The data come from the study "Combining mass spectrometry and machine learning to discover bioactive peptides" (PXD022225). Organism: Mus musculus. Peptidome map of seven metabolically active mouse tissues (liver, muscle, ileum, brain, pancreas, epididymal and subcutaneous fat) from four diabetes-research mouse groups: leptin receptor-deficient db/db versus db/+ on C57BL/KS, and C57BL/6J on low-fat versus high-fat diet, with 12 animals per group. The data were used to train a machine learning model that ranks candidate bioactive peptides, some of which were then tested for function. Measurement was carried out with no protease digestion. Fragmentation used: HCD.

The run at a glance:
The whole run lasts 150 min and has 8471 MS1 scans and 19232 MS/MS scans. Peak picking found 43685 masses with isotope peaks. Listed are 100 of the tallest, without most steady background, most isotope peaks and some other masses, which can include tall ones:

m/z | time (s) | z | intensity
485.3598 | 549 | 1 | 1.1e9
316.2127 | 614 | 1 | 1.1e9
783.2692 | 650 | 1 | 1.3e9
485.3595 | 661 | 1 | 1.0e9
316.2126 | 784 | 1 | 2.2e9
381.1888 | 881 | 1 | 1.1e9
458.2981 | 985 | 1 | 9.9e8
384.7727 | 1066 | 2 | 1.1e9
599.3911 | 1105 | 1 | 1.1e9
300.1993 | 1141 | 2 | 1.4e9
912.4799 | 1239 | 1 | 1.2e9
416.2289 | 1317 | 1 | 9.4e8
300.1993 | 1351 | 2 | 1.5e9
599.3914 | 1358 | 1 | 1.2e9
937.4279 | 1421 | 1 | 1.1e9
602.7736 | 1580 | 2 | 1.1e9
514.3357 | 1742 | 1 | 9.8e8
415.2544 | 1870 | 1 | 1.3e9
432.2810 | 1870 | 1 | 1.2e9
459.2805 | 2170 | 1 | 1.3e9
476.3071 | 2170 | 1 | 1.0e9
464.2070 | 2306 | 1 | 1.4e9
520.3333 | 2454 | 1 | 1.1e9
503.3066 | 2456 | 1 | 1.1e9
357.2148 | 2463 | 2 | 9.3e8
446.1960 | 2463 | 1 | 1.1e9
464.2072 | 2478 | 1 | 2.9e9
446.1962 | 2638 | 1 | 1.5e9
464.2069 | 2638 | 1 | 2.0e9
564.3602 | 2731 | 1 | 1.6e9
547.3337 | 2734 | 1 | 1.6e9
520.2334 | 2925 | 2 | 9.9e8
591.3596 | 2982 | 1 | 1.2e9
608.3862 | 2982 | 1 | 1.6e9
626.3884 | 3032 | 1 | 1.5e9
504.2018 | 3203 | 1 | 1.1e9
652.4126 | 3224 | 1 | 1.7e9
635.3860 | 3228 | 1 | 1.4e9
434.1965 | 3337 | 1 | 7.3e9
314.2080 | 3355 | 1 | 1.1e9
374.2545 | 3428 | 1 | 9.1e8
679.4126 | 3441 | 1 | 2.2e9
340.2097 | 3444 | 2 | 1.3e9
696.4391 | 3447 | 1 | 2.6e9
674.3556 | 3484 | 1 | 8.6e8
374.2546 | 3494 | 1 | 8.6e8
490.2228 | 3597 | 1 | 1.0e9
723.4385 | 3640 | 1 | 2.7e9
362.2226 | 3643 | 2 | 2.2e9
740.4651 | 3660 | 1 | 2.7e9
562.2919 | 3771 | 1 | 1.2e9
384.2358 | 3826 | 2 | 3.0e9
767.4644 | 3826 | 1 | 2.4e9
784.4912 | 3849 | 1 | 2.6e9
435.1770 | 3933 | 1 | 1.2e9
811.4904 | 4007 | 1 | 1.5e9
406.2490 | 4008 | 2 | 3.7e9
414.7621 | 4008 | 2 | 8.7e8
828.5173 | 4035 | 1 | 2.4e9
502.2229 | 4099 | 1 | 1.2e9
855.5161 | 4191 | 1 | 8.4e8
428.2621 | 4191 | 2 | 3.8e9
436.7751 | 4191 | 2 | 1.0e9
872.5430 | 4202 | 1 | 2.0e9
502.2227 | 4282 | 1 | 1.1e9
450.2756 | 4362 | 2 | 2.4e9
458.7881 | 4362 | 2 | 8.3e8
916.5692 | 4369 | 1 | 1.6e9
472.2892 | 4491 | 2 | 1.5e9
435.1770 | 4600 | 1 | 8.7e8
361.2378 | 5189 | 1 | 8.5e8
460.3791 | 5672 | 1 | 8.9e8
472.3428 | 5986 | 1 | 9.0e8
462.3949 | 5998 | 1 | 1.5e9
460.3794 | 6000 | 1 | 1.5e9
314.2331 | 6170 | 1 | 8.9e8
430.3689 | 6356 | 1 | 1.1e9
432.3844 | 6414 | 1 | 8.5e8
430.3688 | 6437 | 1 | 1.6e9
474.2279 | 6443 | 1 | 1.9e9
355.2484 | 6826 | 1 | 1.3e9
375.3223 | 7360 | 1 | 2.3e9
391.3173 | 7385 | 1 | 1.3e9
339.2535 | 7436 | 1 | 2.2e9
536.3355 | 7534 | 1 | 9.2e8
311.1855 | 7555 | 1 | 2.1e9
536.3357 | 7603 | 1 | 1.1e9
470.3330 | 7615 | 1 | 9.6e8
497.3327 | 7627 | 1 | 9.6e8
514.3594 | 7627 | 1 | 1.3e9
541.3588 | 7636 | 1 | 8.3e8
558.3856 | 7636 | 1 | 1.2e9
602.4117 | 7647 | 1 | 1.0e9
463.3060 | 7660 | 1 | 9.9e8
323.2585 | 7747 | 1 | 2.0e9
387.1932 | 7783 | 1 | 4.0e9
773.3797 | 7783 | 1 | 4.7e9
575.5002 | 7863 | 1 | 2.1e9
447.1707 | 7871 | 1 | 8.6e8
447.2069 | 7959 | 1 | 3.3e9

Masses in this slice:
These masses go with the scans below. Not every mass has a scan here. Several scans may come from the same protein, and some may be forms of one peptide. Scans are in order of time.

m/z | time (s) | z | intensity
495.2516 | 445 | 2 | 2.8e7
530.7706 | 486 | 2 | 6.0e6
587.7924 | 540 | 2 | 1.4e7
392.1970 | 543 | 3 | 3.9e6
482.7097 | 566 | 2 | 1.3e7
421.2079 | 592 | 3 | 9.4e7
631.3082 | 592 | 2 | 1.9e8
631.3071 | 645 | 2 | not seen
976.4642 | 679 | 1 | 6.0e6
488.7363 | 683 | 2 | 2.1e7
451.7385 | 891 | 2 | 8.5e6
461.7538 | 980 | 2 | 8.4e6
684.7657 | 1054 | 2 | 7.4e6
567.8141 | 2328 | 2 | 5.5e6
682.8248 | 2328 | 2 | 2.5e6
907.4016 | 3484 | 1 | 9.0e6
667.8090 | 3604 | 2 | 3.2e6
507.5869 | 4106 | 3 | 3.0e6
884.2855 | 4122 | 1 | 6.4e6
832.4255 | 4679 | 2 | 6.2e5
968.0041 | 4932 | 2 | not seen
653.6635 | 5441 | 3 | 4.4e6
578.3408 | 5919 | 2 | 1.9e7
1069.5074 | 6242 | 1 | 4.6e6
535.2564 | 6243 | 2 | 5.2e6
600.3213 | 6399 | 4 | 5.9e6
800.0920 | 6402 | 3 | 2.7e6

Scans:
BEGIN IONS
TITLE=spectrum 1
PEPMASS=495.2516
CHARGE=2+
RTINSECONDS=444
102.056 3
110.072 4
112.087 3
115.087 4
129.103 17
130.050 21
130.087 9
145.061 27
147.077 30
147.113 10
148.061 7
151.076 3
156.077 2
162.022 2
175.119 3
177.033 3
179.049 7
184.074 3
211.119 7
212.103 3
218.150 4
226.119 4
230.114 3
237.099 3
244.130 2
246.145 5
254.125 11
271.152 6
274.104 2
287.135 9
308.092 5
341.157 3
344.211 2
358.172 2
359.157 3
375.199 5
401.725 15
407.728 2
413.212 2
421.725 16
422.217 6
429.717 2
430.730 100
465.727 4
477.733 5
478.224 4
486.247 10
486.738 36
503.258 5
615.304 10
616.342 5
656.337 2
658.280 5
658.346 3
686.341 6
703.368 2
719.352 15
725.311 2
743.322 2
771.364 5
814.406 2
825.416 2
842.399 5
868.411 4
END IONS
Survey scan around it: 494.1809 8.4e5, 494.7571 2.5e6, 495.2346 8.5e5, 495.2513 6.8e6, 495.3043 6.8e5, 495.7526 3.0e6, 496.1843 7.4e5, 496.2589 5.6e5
ID: NRCLQARE
Confidence in the match: 0.99
Other possibilities: nothing close
Peak identities: 148.061: y1+, 375.199: y3+, 503.258: y4+, 616.342: y5+, 719.352: y6+, 271.152: b2+, 615.304: b5+, 686.341: b6+, 421.725: b7++, 130.050: y1-H2O+, 287.135: y2-NH3+, 358.172: y3-NH3+, 429.717: y7-NH3++, 254.125: b2-NH3+, 825.416: b7-NH3+, 413.212: b7-NH3++, 658.346: a6+, 486.247: parent-H2O++, 486.738: parent-NH3++, 102.056: E immonium, 112.087: R-NH3 immonium

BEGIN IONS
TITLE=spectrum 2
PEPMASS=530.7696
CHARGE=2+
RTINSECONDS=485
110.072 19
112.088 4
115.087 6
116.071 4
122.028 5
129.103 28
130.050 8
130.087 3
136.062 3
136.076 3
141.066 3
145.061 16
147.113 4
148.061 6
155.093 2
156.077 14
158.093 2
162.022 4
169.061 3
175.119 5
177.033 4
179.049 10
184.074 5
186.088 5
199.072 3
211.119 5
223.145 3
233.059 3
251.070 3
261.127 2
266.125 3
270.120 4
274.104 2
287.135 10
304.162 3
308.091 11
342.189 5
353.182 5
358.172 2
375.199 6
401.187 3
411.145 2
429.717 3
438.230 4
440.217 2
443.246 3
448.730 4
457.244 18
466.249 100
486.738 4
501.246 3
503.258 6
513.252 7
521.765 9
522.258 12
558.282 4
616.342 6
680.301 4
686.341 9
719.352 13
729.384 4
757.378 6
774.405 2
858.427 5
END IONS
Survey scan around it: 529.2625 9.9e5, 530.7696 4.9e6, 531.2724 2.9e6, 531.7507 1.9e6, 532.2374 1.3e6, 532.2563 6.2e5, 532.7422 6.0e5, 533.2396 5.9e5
Against scan 1, the neutral mass is about 71.04 Da heavier. The peaks in common include scan 1's y1+, y3+, y4+, y5+ and y6+. Shifted by that mass, divided by the ion's charge: scan 1's b2+ to 342.189 (b3+ here), b5+ to 686.341 (b6+ here), b6+ to 757.378 (b7+ here), b7++ to 457.244 (b8++ here).
ID: ANRCLQARE
Confidence in the match: 0.99
Other possibilities: nothing close
Peak identities: 148.061: y1+, 304.162: y2+, 375.199: y3+, 503.258: y4+, 616.342: y5+, 719.352: y6+, 438.230: y7++, 186.088: b2+, 342.189: b3+, 558.282: b5+, 686.341: b6+, 757.378: b7+, 457.244: b8++, 130.050: y1-H2O+, 287.135: y2-NH3+, 358.172: y3-NH3+, 858.427: y7-NH3+, 429.717: y7-NH3++, 486.738: y8-NH3++, 169.061: b2-NH3+, 448.730: b8-NH3++, 158.093: a2+, 729.384: a7+, 521.765: parent-H2O++, 522.258: parent-NH3++, 112.088: R-NH3 immonium

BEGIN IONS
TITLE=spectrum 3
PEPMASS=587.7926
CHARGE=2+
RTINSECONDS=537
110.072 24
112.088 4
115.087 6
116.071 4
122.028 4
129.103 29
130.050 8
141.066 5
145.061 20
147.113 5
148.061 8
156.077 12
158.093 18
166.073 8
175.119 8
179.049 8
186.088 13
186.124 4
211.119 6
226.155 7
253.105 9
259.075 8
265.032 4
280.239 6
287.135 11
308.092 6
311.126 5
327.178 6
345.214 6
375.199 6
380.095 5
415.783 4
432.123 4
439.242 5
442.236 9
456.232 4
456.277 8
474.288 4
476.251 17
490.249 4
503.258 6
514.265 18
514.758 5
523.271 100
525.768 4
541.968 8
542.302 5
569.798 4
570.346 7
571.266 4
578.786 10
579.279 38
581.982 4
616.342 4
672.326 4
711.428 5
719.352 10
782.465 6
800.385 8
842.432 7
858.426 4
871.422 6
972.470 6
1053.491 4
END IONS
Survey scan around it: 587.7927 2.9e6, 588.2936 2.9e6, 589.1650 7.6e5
Compared with scan 2, this peptide measures about 114.05 Da heavier. Shared peaks include scan 2's y1+, y3+, y4+, y5+ and y6+. Shifted by that mass, divided by the ion's charge: that scan's b3+ to 456.232 (b4+ here), b5+ to 672.326 (b6+ here), b6+ to 800.385 (b7+ here), b7+ to 871.422 (b8+ here), b8++ to 514.265 (b9++ here).
ID: NANRCLQARE
Confidence in the match: 0.99
Other possibilities: nothing close
Peak identities: 148.061: y1+, 375.199: y3+, 503.258: y4+, 616.342: y5+, 719.352: y6+, 186.088: b2+, 456.232: b4+, 672.326: b6+, 800.385: b7+, 871.422: b8+, 514.265: b9++, 130.050: y1-H2O+, 287.135: y2-NH3+, 858.426: y7-NH3+, 972.470: y8-NH3+, 158.093: a2+, 578.786: parent-H2O++, 579.279: parent-NH3++, 112.088: R-NH3 immonium

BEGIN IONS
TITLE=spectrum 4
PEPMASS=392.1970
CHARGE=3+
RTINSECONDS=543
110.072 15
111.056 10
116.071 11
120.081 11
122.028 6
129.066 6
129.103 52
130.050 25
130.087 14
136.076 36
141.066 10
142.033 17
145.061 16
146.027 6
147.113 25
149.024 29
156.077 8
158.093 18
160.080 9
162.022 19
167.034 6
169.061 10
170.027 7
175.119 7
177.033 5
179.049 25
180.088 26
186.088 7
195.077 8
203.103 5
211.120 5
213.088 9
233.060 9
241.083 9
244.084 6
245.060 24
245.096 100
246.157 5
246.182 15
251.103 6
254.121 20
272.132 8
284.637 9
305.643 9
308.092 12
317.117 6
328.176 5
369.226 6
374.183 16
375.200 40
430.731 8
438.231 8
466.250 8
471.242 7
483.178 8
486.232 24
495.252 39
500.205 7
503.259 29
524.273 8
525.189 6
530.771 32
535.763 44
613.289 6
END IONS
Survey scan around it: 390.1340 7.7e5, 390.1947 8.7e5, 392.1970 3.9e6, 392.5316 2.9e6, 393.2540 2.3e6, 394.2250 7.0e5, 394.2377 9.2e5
Same neutral mass as scan 3, in a different charge state and at about the same time. Shared peaks include that scan's b2+, y3+ and y4+.
ID: NANRCLQARE
Confidence in the match: 0.99
Other possibilities: nothing close
Peak identities: 375.200: y3+, 503.259: y4+, 438.231: y7++, 495.252: y8++, 530.771: y9++, 186.088: b2+, 130.050: y1-H2O+, 486.232: y4-NH3+, 169.061: b2-NH3+, 158.093: a2+

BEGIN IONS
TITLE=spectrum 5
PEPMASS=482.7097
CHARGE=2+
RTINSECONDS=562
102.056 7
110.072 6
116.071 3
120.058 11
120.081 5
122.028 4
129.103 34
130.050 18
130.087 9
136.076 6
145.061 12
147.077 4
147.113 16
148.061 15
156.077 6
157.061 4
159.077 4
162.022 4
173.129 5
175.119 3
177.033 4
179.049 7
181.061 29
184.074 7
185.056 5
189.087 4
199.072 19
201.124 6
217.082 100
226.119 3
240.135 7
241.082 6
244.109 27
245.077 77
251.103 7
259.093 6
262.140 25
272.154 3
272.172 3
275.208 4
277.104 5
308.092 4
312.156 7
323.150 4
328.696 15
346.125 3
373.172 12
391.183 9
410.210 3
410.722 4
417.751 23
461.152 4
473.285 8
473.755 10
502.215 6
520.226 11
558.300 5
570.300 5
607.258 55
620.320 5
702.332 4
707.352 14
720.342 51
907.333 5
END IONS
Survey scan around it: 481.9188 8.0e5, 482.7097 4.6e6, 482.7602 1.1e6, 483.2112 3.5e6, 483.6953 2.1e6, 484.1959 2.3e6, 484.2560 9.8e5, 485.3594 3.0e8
ID: DELSEEDK
Confidence in the match: 0.98
Other possibilities: nothing close
Peak identities: 147.113: y1+, 262.140: y2+, 391.183: y3+, 520.226: y4+, 607.258: y5+, 720.342: y6+, 245.077: b2+, 129.103: y1-H2O+, 130.087: y1-NH3+, 373.172: y3-H2O+, 502.215: y4-H2O+, 702.332: y6-H2O+, 217.082: a2+, 173.129: int. LS-CO, 201.124: int. LS, 241.082: int. EE-H2O, 259.093: int. EE, 346.125: int. SEE, 461.152: int. SEED, 102.056: E immonium

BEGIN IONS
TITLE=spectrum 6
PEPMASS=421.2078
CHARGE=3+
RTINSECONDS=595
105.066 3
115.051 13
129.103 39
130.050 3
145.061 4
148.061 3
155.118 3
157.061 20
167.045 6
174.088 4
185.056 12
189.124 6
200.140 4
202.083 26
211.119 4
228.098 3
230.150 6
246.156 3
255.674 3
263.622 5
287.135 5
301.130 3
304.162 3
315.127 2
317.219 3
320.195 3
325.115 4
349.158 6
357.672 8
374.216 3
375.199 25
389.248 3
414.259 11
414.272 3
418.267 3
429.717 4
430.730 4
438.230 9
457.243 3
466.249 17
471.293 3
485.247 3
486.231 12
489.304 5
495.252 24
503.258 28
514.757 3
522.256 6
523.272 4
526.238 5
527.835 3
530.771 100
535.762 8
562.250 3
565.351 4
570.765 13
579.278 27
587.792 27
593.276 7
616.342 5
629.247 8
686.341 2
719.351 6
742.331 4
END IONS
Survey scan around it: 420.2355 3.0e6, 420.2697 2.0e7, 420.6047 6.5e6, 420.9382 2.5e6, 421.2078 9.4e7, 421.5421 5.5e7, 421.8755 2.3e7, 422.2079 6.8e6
Compared with scan 3, this peptide measures about 87.03 Da heavier. Shared peaks include that scan's y1+, y3+, y4+, y5+ and y6+.
ID: SNANRCLQARE
Confidence in the match: 0.99
Other possibilities: nothing close
Peak identities: 148.061: y1+, 304.162: y2+, 375.199: y3+, 503.258: y4+, 616.342: y5+, 719.351: y6+, 438.230: y7++, 495.252: y8++, 530.771: y9++, 587.792: y10++, 202.083: b2+, 130.050: y1-H2O+, 287.135: y2-NH3+, 485.247: y4-H2O+, 486.231: y4-NH3+, 429.717: y7-NH3++, 522.256: y9-NH3++, 579.278: y10-NH3++, 185.056: b2-NH3+, 526.238: b5-NH3+, 263.622: b5-NH3++, 629.247: b6-NH3+, 315.127: b6-NH3++, 742.331: b7-NH3+, 174.088: a2+

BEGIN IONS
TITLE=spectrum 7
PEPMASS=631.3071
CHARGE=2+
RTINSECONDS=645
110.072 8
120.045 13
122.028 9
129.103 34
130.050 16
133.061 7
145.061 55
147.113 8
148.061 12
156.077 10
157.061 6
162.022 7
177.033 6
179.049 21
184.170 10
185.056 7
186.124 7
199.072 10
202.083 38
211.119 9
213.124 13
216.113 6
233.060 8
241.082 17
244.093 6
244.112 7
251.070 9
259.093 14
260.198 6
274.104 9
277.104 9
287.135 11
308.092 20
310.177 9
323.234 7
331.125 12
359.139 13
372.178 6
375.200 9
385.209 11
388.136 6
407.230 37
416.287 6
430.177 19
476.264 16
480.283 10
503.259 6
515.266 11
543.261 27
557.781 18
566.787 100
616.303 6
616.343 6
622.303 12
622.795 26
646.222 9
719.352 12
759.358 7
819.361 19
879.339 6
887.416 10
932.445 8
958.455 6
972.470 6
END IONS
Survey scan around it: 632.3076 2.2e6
The same neutral mass as scan 6, at another charge. The peaks in common include that scan's b2+, y1+, y3+, y4+, y5+ and y6+.
ID: SNANRCLQARE
Confidence in the match: 0.99
Other possibilities: nothing close
Peak identities: 148.061: y1+, 375.200: y3+, 503.259: y4+, 616.343: y5+, 719.352: y6+, 202.083: b2+, 543.261: b5+, 759.358: b7+, 887.416: b8+, 958.455: b9+, 557.781: b10++, 130.050: y1-H2O+, 287.135: y2-NH3+, 972.470: y8-NH3+, 185.056: b2-NH3+, 515.266: a5+, 622.303: parent-H2O++, 622.795: parent-NH3++

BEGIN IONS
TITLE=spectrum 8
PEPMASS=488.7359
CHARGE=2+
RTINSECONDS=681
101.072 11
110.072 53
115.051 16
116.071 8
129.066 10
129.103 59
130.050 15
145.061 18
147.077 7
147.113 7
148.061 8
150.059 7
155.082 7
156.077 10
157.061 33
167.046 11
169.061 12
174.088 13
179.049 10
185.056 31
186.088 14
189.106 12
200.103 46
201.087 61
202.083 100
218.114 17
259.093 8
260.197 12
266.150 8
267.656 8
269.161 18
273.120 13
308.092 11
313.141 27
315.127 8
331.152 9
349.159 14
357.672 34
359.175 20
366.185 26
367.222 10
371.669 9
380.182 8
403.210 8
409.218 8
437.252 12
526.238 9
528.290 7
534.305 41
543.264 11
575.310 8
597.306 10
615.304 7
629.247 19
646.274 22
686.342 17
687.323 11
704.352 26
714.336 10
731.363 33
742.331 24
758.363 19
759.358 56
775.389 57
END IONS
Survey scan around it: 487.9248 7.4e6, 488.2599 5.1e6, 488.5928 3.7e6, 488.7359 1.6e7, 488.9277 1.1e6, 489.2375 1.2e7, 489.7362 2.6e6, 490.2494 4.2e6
Relative to scan 7, this peptide measures about 285.14 Da lighter. The peaks in common include that scan's b2+, b5+ and b7+. Shifted by that mass: that scan's y4+ to 218.114 (y2+ here).
ID: SNANRCLQA
Confidence in the match: 0.99
Other possibilities: nothing close
Peak identities: 218.114: y2+, 704.352: y6+, 775.389: y7+, 202.083: b2+, 273.120: b3+, 543.264: b5+, 646.274: b6+, 759.358: b7+, 380.182: b7++, 200.103: y2-H2O+, 201.087: y2-NH3+, 687.323: y6-NH3+, 758.363: y7-NH3+, 185.056: b2-NH3+, 526.238: b5-NH3+, 629.247: b6-NH3+, 315.127: b6-NH3++, 742.331: b7-NH3+, 371.669: b7-NH3++, 174.088: a2+, 731.363: a7+, 186.088: int. NA, 101.072: Q immonium

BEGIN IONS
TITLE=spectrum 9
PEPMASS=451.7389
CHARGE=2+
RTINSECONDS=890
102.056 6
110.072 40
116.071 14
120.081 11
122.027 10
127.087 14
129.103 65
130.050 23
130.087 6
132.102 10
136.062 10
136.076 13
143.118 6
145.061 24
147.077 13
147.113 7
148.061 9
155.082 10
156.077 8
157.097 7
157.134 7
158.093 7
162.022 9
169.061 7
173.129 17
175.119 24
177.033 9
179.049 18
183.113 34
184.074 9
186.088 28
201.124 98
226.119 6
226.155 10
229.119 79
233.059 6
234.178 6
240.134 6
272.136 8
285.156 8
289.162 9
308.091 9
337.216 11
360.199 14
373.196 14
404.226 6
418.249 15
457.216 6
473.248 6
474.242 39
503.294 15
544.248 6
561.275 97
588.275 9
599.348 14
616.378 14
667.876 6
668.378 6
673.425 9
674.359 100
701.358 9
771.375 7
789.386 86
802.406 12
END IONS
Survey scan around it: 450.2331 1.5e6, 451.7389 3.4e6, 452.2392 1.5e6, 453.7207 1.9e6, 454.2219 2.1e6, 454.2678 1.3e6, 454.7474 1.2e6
ID: IDLSNANR
Confidence in the match: 0.99
Other possibilities: nothing close
Peak identities: 175.119: y1+, 289.162: y2+, 360.199: y3+, 474.242: y4+, 561.275: y5+, 674.359: y6+, 789.386: y7+, 229.119: b2+, 158.093: y1-NH3+, 272.136: y2-NH3+, 457.216: y4-NH3+, 544.248: y5-NH3+, 771.375: y7-H2O+, 201.124: a2+, 186.088: int. NA

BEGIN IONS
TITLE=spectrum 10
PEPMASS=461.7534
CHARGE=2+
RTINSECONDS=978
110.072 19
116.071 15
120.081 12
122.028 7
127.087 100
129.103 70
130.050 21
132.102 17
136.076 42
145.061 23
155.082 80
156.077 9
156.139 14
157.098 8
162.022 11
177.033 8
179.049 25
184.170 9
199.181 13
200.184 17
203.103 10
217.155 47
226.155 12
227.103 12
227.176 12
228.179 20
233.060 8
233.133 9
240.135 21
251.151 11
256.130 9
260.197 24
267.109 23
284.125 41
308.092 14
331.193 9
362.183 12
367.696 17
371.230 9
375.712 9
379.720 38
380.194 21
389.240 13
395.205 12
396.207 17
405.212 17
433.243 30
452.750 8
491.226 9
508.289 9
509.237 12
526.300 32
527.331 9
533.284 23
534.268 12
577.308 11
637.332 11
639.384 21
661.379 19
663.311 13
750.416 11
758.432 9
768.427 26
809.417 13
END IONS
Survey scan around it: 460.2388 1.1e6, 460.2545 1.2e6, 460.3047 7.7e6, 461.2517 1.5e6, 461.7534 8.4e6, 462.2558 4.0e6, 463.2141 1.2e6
ID: GPELHEKL
Confidence in the match: 0.99
Other possibilities: nothing close
Peak identities: 132.102: y1+, 260.197: y2+, 389.240: y3+, 526.300: y4+, 639.384: y5+, 768.427: y6+, 433.243: y7++, 155.082: b2+, 284.125: b3+, 534.268: b5+, 663.311: b6+, 396.207: b7++, 371.230: y3-H2O+, 508.289: y4-H2O+, 750.416: y6-H2O+, 375.712: y6-H2O++, 127.087: a2+, 256.130: a3+, 452.750: parent-H2O++, 227.103: int. PE, 251.151: int. LH, 267.109: int. HE, 362.183: int. ELH-H2O, 380.194: int. ELH, 395.205: int. HEK, 509.237: int. ELHE, 110.072: H immonium

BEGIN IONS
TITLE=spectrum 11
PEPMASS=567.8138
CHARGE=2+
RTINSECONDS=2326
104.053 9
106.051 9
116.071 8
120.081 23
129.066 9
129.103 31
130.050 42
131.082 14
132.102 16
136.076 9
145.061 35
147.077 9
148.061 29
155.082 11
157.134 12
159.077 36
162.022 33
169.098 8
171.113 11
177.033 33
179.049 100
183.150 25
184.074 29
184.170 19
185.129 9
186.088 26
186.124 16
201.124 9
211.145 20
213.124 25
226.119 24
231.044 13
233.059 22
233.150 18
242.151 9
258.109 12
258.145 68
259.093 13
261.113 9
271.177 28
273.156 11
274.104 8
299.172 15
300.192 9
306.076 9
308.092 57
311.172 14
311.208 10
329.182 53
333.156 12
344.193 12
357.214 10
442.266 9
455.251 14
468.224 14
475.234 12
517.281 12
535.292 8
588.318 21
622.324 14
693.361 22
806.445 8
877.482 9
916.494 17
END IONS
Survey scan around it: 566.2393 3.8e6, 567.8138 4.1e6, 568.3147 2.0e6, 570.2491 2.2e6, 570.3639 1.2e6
ID: SAVAIASGKMLS
Confidence in the match: 0.99
Other possibilities: nothing close
Peak identities: 106.051: y1+, 535.292: y5+, 622.324: y6+, 693.361: y7+, 806.445: y8+, 877.482: y9+, 159.077: b2+, 258.145: b3+, 329.182: b4+, 442.266: b5+, 916.494: b10+, 201.124: y2-H2O+, 517.281: y5-H2O+, 311.172: b4-H2O+, 131.082: a2+, 242.151: int. AVA, 273.156: int. SGK, 344.193: int. ASGK, 104.053: M immonium

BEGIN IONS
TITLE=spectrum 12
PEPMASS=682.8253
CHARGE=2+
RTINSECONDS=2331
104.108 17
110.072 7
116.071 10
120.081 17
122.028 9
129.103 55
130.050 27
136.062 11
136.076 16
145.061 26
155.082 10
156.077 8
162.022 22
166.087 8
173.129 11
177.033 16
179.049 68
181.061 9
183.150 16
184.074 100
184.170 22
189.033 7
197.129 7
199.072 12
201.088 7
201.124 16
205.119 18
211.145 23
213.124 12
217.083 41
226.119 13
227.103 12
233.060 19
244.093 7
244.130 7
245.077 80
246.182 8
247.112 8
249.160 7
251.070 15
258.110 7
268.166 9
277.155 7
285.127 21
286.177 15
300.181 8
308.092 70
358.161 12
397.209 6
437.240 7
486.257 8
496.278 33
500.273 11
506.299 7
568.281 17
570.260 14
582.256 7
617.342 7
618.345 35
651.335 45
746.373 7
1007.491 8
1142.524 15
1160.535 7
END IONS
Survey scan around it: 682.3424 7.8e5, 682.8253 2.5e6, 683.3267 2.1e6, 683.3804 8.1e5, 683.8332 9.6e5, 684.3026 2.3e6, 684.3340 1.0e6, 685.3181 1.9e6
ID: DELSEEDKLTVS
Confidence in the match: 0.90
Other possibilities: nothing close
Peak identities: 205.119: y2+, 1007.491: y9+, 245.077: b2+, 358.161: b3+, 1160.535: b10+, 1142.524: b10-H2O+, 217.083: a2+

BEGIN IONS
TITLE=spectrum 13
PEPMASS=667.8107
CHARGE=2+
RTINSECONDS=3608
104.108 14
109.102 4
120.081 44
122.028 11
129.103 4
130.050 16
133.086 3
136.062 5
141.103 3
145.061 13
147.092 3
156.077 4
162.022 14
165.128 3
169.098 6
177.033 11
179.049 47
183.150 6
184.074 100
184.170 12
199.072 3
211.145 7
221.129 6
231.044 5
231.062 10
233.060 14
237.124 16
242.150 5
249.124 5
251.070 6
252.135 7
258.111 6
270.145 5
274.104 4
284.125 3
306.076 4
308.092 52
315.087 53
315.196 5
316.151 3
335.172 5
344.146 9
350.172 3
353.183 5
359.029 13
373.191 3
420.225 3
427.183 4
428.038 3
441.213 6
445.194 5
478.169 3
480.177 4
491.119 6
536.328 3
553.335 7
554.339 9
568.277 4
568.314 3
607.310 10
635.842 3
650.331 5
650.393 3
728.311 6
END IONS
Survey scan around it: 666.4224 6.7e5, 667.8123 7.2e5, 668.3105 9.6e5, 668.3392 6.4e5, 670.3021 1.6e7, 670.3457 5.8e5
ID: DDLTDPAPATTFA
Confidence in the match: 0.90
Other possibilities: nothing close
Peak identities: 237.124: y2+, 607.310: y6+, 231.062: b2+, 344.146: b3+, 445.194: b4+, 728.311: b7+, 427.183: b4-H2O+, 316.151: a3+, 120.081: F immonium

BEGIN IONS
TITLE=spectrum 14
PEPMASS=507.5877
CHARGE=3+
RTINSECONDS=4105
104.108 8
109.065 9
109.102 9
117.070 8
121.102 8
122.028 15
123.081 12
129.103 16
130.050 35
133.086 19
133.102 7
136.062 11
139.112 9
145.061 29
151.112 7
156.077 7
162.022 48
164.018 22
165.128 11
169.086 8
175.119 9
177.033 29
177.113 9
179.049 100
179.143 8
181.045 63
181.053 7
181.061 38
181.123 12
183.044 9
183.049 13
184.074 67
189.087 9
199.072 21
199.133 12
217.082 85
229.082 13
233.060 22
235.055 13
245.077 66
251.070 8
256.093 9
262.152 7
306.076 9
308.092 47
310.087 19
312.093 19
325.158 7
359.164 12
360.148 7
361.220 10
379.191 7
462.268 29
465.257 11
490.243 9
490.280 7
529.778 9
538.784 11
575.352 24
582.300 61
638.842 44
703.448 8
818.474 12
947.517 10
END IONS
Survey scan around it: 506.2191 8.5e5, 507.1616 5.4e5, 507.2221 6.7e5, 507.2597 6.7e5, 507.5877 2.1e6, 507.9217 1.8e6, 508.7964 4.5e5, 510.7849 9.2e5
Relative to scan 5, the neutral mass is about 556.34 Da heavier. Recurring here: scan 5's b2+. Moved by the same mass: that scan's y1+ to 703.448 (y6+ here), y2+ to 818.474 (y7+ here), y3+ to 947.517 (y8+ here).
ID: DELSEEDKLTVSR
Confidence in the match: 0.99
Other possibilities: nothing close
Peak identities: 175.119: y1+, 262.152: y2+, 361.220: y3+, 462.268: y4+, 575.352: y5+, 703.448: y6+, 818.474: y7+, 947.517: y8+, 538.784: y9++, 582.300: y10++, 638.842: y11++, 245.077: b2+, 465.257: y8-H2O++, 529.778: y9-H2O++, 217.082: a2+

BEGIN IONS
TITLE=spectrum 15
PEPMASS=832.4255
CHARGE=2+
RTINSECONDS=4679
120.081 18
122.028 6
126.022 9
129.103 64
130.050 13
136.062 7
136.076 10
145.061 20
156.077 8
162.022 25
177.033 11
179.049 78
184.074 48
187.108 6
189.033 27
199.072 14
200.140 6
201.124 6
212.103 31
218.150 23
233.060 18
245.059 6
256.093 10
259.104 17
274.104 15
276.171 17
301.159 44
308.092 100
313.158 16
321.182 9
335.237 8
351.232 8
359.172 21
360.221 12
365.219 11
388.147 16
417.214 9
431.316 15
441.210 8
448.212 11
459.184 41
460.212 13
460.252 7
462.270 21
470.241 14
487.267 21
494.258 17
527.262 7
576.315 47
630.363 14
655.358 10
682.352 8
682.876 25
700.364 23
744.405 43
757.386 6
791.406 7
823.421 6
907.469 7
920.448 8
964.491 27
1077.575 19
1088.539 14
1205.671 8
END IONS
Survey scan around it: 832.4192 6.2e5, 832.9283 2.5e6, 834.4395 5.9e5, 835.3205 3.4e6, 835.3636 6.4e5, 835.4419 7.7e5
ID: [Acetyl]-SSGNAKIGYPAPNFKA
Confidence in the match: 0.99
Other possibilities: nothing close
Peak identities: 218.150: y2+, 365.219: y3+, 576.315: y5+, 744.405: y7+, 907.469: y8+, 964.491: y9+, 1077.575: y10+, 1205.671: y11+, 130.050: b1+, 274.104: b3+, 388.147: b4+, 459.184: b5+, 700.364: b7+, 757.386: b8+, 920.448: b9+, 1088.539: b11+, 200.140: y2-H2O+, 201.124: y2-NH3+, 199.072: b2-H2O+, 256.093: b3-H2O+, 682.352: b7-H2O+, 823.421: parent-H2O++, 259.104: int. SGN, 359.172: int. PNF, 462.270: int. KIGY, 487.267: int. PNFK, 527.262: int. PAPNF, 655.358: int. PAPNFK, 120.081: F immonium, 136.076: Y immonium

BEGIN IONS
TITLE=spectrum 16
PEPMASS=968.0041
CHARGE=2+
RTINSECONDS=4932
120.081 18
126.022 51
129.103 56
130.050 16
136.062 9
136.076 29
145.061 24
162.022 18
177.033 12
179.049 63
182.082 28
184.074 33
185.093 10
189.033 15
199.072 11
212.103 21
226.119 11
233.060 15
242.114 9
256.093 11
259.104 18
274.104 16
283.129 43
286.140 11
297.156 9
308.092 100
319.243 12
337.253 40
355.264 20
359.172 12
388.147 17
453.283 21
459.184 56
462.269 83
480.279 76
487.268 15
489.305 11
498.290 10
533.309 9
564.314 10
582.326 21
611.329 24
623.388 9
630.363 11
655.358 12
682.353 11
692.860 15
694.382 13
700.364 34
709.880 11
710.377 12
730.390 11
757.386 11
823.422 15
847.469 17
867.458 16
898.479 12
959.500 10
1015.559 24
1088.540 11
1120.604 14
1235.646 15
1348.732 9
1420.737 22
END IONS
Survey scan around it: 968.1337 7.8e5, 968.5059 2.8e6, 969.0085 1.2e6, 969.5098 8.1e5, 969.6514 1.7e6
Compared with scan 15, this peptide measures about 271.16 Da heavier. Recurring here: scan 15's b1+, b3+, b4+, b5+, b7+, b8+ and b11+. Moved by the same mass: scan 15's y2+ to 489.305 (y5+ here), y5+ to 847.469 (y8+ here), y7+ to 1015.559 (y10+ here), y9+ to 1235.646 (y12+ here), y10+ to 1348.732 (y13+ here).
ID: [Acetyl]-SSGNAKIGYPAPNFKATAV
Confidence in the match: 0.99
Other possibilities: nothing close
Peak identities: 489.305: y5+, 847.469: y8+, 1015.559: y10+, 1235.646: y12+, 1348.732: y13+, 130.050: b1+, 274.104: b3+, 388.147: b4+, 459.184: b5+, 700.364: b7+, 757.386: b8+, 1088.540: b11+, 823.422: b16++, 199.072: b2-H2O+, 256.093: b3-H2O+, 682.353: b7-H2O+, 959.500: parent-NH3++, 259.104: int. SGN, 359.172: int. PNF, 462.269: int. KIGY, 487.268: int. PNFK, 655.358: int. PAPNFK, 120.081: F immonium, 136.076: Y immonium

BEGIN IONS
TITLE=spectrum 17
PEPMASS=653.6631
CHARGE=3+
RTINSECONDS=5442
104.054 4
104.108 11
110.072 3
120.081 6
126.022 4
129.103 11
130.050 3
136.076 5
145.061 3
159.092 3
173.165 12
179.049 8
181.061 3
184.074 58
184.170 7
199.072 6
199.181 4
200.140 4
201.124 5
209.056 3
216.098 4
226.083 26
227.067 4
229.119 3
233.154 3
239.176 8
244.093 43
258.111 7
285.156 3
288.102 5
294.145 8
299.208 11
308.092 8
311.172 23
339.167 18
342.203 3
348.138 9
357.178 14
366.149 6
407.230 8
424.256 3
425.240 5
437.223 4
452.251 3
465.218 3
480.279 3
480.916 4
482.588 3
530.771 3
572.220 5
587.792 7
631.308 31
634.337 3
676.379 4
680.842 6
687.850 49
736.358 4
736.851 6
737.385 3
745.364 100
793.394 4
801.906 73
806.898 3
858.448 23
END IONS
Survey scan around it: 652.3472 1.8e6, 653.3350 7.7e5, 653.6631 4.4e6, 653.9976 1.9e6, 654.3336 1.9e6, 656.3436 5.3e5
ID: ENIIDLSNANRCLQARE
Confidence in the match: 0.90
Other possibilities: nothing close
Peak identities: 530.771: y9++, 587.792: y10++, 631.308: y11++, 687.850: y12++, 745.364: y13++, 801.906: y14++, 858.448: y15++, 244.093: b2+, 357.178: b3+, 130.050: y1-H2O+, 736.358: y13-H2O++, 736.851: y13-NH3++, 793.394: y14-NH3++, 226.083: b2-H2O+, 227.067: b2-NH3+, 339.167: b3-H2O+, 452.251: b4-H2O+, 216.098: a2+, 201.124: int. LS, 229.119: int. ID, 342.203: int. IID

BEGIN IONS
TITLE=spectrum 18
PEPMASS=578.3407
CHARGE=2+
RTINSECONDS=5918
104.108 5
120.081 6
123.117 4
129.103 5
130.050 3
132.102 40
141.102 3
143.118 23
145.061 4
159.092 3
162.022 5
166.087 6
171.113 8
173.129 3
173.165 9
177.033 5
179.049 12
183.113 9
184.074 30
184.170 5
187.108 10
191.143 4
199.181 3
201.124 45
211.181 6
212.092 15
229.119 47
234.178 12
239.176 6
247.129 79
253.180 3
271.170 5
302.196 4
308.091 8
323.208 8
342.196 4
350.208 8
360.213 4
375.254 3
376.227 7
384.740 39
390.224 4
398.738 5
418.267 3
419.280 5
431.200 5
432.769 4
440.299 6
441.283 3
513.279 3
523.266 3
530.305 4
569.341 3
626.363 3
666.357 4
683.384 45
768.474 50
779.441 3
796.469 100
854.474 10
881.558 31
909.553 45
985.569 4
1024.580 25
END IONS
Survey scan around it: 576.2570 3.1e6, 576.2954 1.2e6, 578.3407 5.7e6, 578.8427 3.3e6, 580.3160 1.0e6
ID: GILRENIIDL
Confidence in the match: 0.90
Other possibilities: GIIRENIIDL, 0.05
These differ only by I and L, which have the same mass.
Peak identities, assuming the first: 132.102: y1+, 247.129: y2+, 360.213: y3+, 985.569: y8+, 171.113: b2+, 440.299: b4+, 569.341: b5+, 683.384: b6+, 342.196: b6++, 796.469: b7+, 398.738: b7++, 909.553: b8+, 1024.580: b9+, 229.119: y2-H2O+, 854.474: y7-H2O+, 666.357: b6-NH3+, 779.441: b7-NH3+, 390.224: b7-NH3++, 143.118: a2+, 768.474: a7+, 881.558: a8+, 513.279: int. LREN

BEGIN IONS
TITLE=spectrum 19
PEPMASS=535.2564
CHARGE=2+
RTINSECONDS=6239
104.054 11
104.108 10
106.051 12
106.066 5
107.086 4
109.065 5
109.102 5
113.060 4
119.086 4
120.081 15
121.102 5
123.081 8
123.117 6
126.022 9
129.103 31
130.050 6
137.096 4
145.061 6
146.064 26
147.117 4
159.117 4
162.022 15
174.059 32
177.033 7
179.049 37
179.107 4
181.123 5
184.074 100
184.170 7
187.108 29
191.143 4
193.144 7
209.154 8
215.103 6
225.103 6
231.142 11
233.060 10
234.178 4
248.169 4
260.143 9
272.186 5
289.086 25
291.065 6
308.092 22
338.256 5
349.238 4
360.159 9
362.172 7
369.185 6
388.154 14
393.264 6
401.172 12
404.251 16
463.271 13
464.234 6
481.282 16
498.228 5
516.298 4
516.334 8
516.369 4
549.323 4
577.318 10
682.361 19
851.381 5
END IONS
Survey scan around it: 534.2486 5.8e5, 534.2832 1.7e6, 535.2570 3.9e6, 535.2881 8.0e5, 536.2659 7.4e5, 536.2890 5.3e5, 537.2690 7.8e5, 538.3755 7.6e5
ID: [Acetyl]-MDVFMKGLS
Confidence in the match: 0.99
Other possibilities: nothing close
Peak identities: 106.051: y1+, 404.251: y4+, 682.361: y6+, 174.059: b1+, 289.086: b2+, 388.154: b3+, 851.381: b7+, 146.064: a1+, 360.159: a3+, 362.172: int. DVF, 464.234: int. FMKG, 104.054: M immonium, 120.081: F immonium

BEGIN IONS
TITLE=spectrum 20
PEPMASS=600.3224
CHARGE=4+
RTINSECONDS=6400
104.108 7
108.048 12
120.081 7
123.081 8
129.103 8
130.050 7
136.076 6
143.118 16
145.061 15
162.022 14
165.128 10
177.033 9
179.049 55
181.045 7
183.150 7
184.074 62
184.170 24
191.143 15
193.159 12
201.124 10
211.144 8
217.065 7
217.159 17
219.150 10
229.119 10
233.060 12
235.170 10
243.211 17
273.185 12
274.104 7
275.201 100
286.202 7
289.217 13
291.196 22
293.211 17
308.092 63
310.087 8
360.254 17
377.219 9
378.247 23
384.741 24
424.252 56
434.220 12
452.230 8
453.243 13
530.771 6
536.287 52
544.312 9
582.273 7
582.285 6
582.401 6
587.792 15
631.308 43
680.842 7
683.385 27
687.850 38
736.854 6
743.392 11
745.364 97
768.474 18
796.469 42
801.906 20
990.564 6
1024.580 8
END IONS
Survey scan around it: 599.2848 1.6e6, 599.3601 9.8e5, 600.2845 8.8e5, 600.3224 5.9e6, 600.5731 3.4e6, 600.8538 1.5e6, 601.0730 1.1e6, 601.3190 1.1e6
Compared with scan 17, this peptide measures about 439.29 Da heavier. The peaks in common include that scan's y9++, y10++, y11++, y12++, y13++ and y14++. Moved by the same mass: scan 17's b2+ to 683.385 (b6+ here), b3+ to 796.469 (b7+ here).
ID: GILRENIIDLSNANRCLQARE
Confidence in the match: 0.90
Other possibilities: nothing close
Peak identities: 530.771: y9++, 587.792: y10++, 631.308: y11++, 687.850: y12++, 745.364: y13++, 801.906: y14++, 743.392: y19+++, 683.385: b6+, 796.469: b7+, 1024.580: b9+, 130.050: y1-H2O+, 736.854: y13-NH3++, 143.118: a2+, 768.474: a7+

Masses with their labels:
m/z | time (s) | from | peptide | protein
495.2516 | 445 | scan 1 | NRCLQARE | Mup11 (or a close relative)
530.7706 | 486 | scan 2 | ANRCLQARE | Mup11 (or a close relative)
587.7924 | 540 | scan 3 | NANRCLQARE | Mup11 (or a close relative)
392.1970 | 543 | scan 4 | NANRCLQARE | Mup11 (or a close relative)
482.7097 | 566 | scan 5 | DELSEEDK | Atp5f1b
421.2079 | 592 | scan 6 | SNANRCLQARE | Mup11 (or a close relative)
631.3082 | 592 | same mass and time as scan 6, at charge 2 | SNANRCLQARE | Mup11 (or a close relative)
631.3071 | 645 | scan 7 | SNANRCLQARE | Mup11 (or a close relative)
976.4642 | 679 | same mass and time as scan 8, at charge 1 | SNANRCLQA | Mup11 (or a close relative)
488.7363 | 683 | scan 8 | SNANRCLQA | Mup11 (or a close relative)
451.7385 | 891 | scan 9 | IDLSNANR | Mup11 (or a close relative)
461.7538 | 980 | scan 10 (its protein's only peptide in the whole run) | GPELHEKL | Plec (rests on one peptide)
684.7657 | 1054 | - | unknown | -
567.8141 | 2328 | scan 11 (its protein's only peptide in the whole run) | SAVAIASGKMLS | Ctsh (rests on one peptide)
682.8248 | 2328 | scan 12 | DELSEEDKLTVS | Atp5f1b
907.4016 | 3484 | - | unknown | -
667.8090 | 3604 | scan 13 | DDLTDPAPATTFA | Atp5f1b
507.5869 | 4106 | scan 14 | DELSEEDKLTVSR | Atp5f1b
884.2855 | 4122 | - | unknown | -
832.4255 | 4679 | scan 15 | [Acetyl]-SSGNAKIGYPAPNFKA | Prdx1
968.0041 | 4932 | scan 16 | [Acetyl]-SSGNAKIGYPAPNFKATAV | Prdx1
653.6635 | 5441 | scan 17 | ENIIDLSNANRCLQARE | Mup11 (or a close relative)
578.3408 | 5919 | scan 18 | GILRENIIDL | Mup11 (or a close relative)
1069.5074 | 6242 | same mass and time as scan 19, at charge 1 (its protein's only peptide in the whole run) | [Acetyl]-MDVFMKGLS | Sncb (or a close relative) (rests on one peptide)
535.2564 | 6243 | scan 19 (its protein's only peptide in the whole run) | [Acetyl]-MDVFMKGLS | Sncb (or a close relative) (rests on one peptide)
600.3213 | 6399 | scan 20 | GILRENIIDLSNANRCLQARE | Mup11 (or a close relative)
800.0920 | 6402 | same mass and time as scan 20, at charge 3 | GILRENIIDLSNANRCLQARE | Mup11 (or a close relative)

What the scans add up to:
- Scans 1, 2, 3, 4, 6, 7, 8, 9, 17, 18 and 20: 9 peptides of Major urinary protein 11 (Mup11, P04938). These scans cover residues 161-181 of its 181 residues. Each could also come from a close relative.
- Scans 5, 12, 13 and 14: 4 peptides of ATP synthase F(1) complex catalytic subunit beta, mitochondrial (Atp5f1b, P56480). These scans cover residues 365-377 and 444-456 of its 529 residues.
- Scans 15 and 16: 2 peptides of Peroxiredoxin-1 (Prdx1, P35700). These scans cover residues 2-20 of its 199 residues.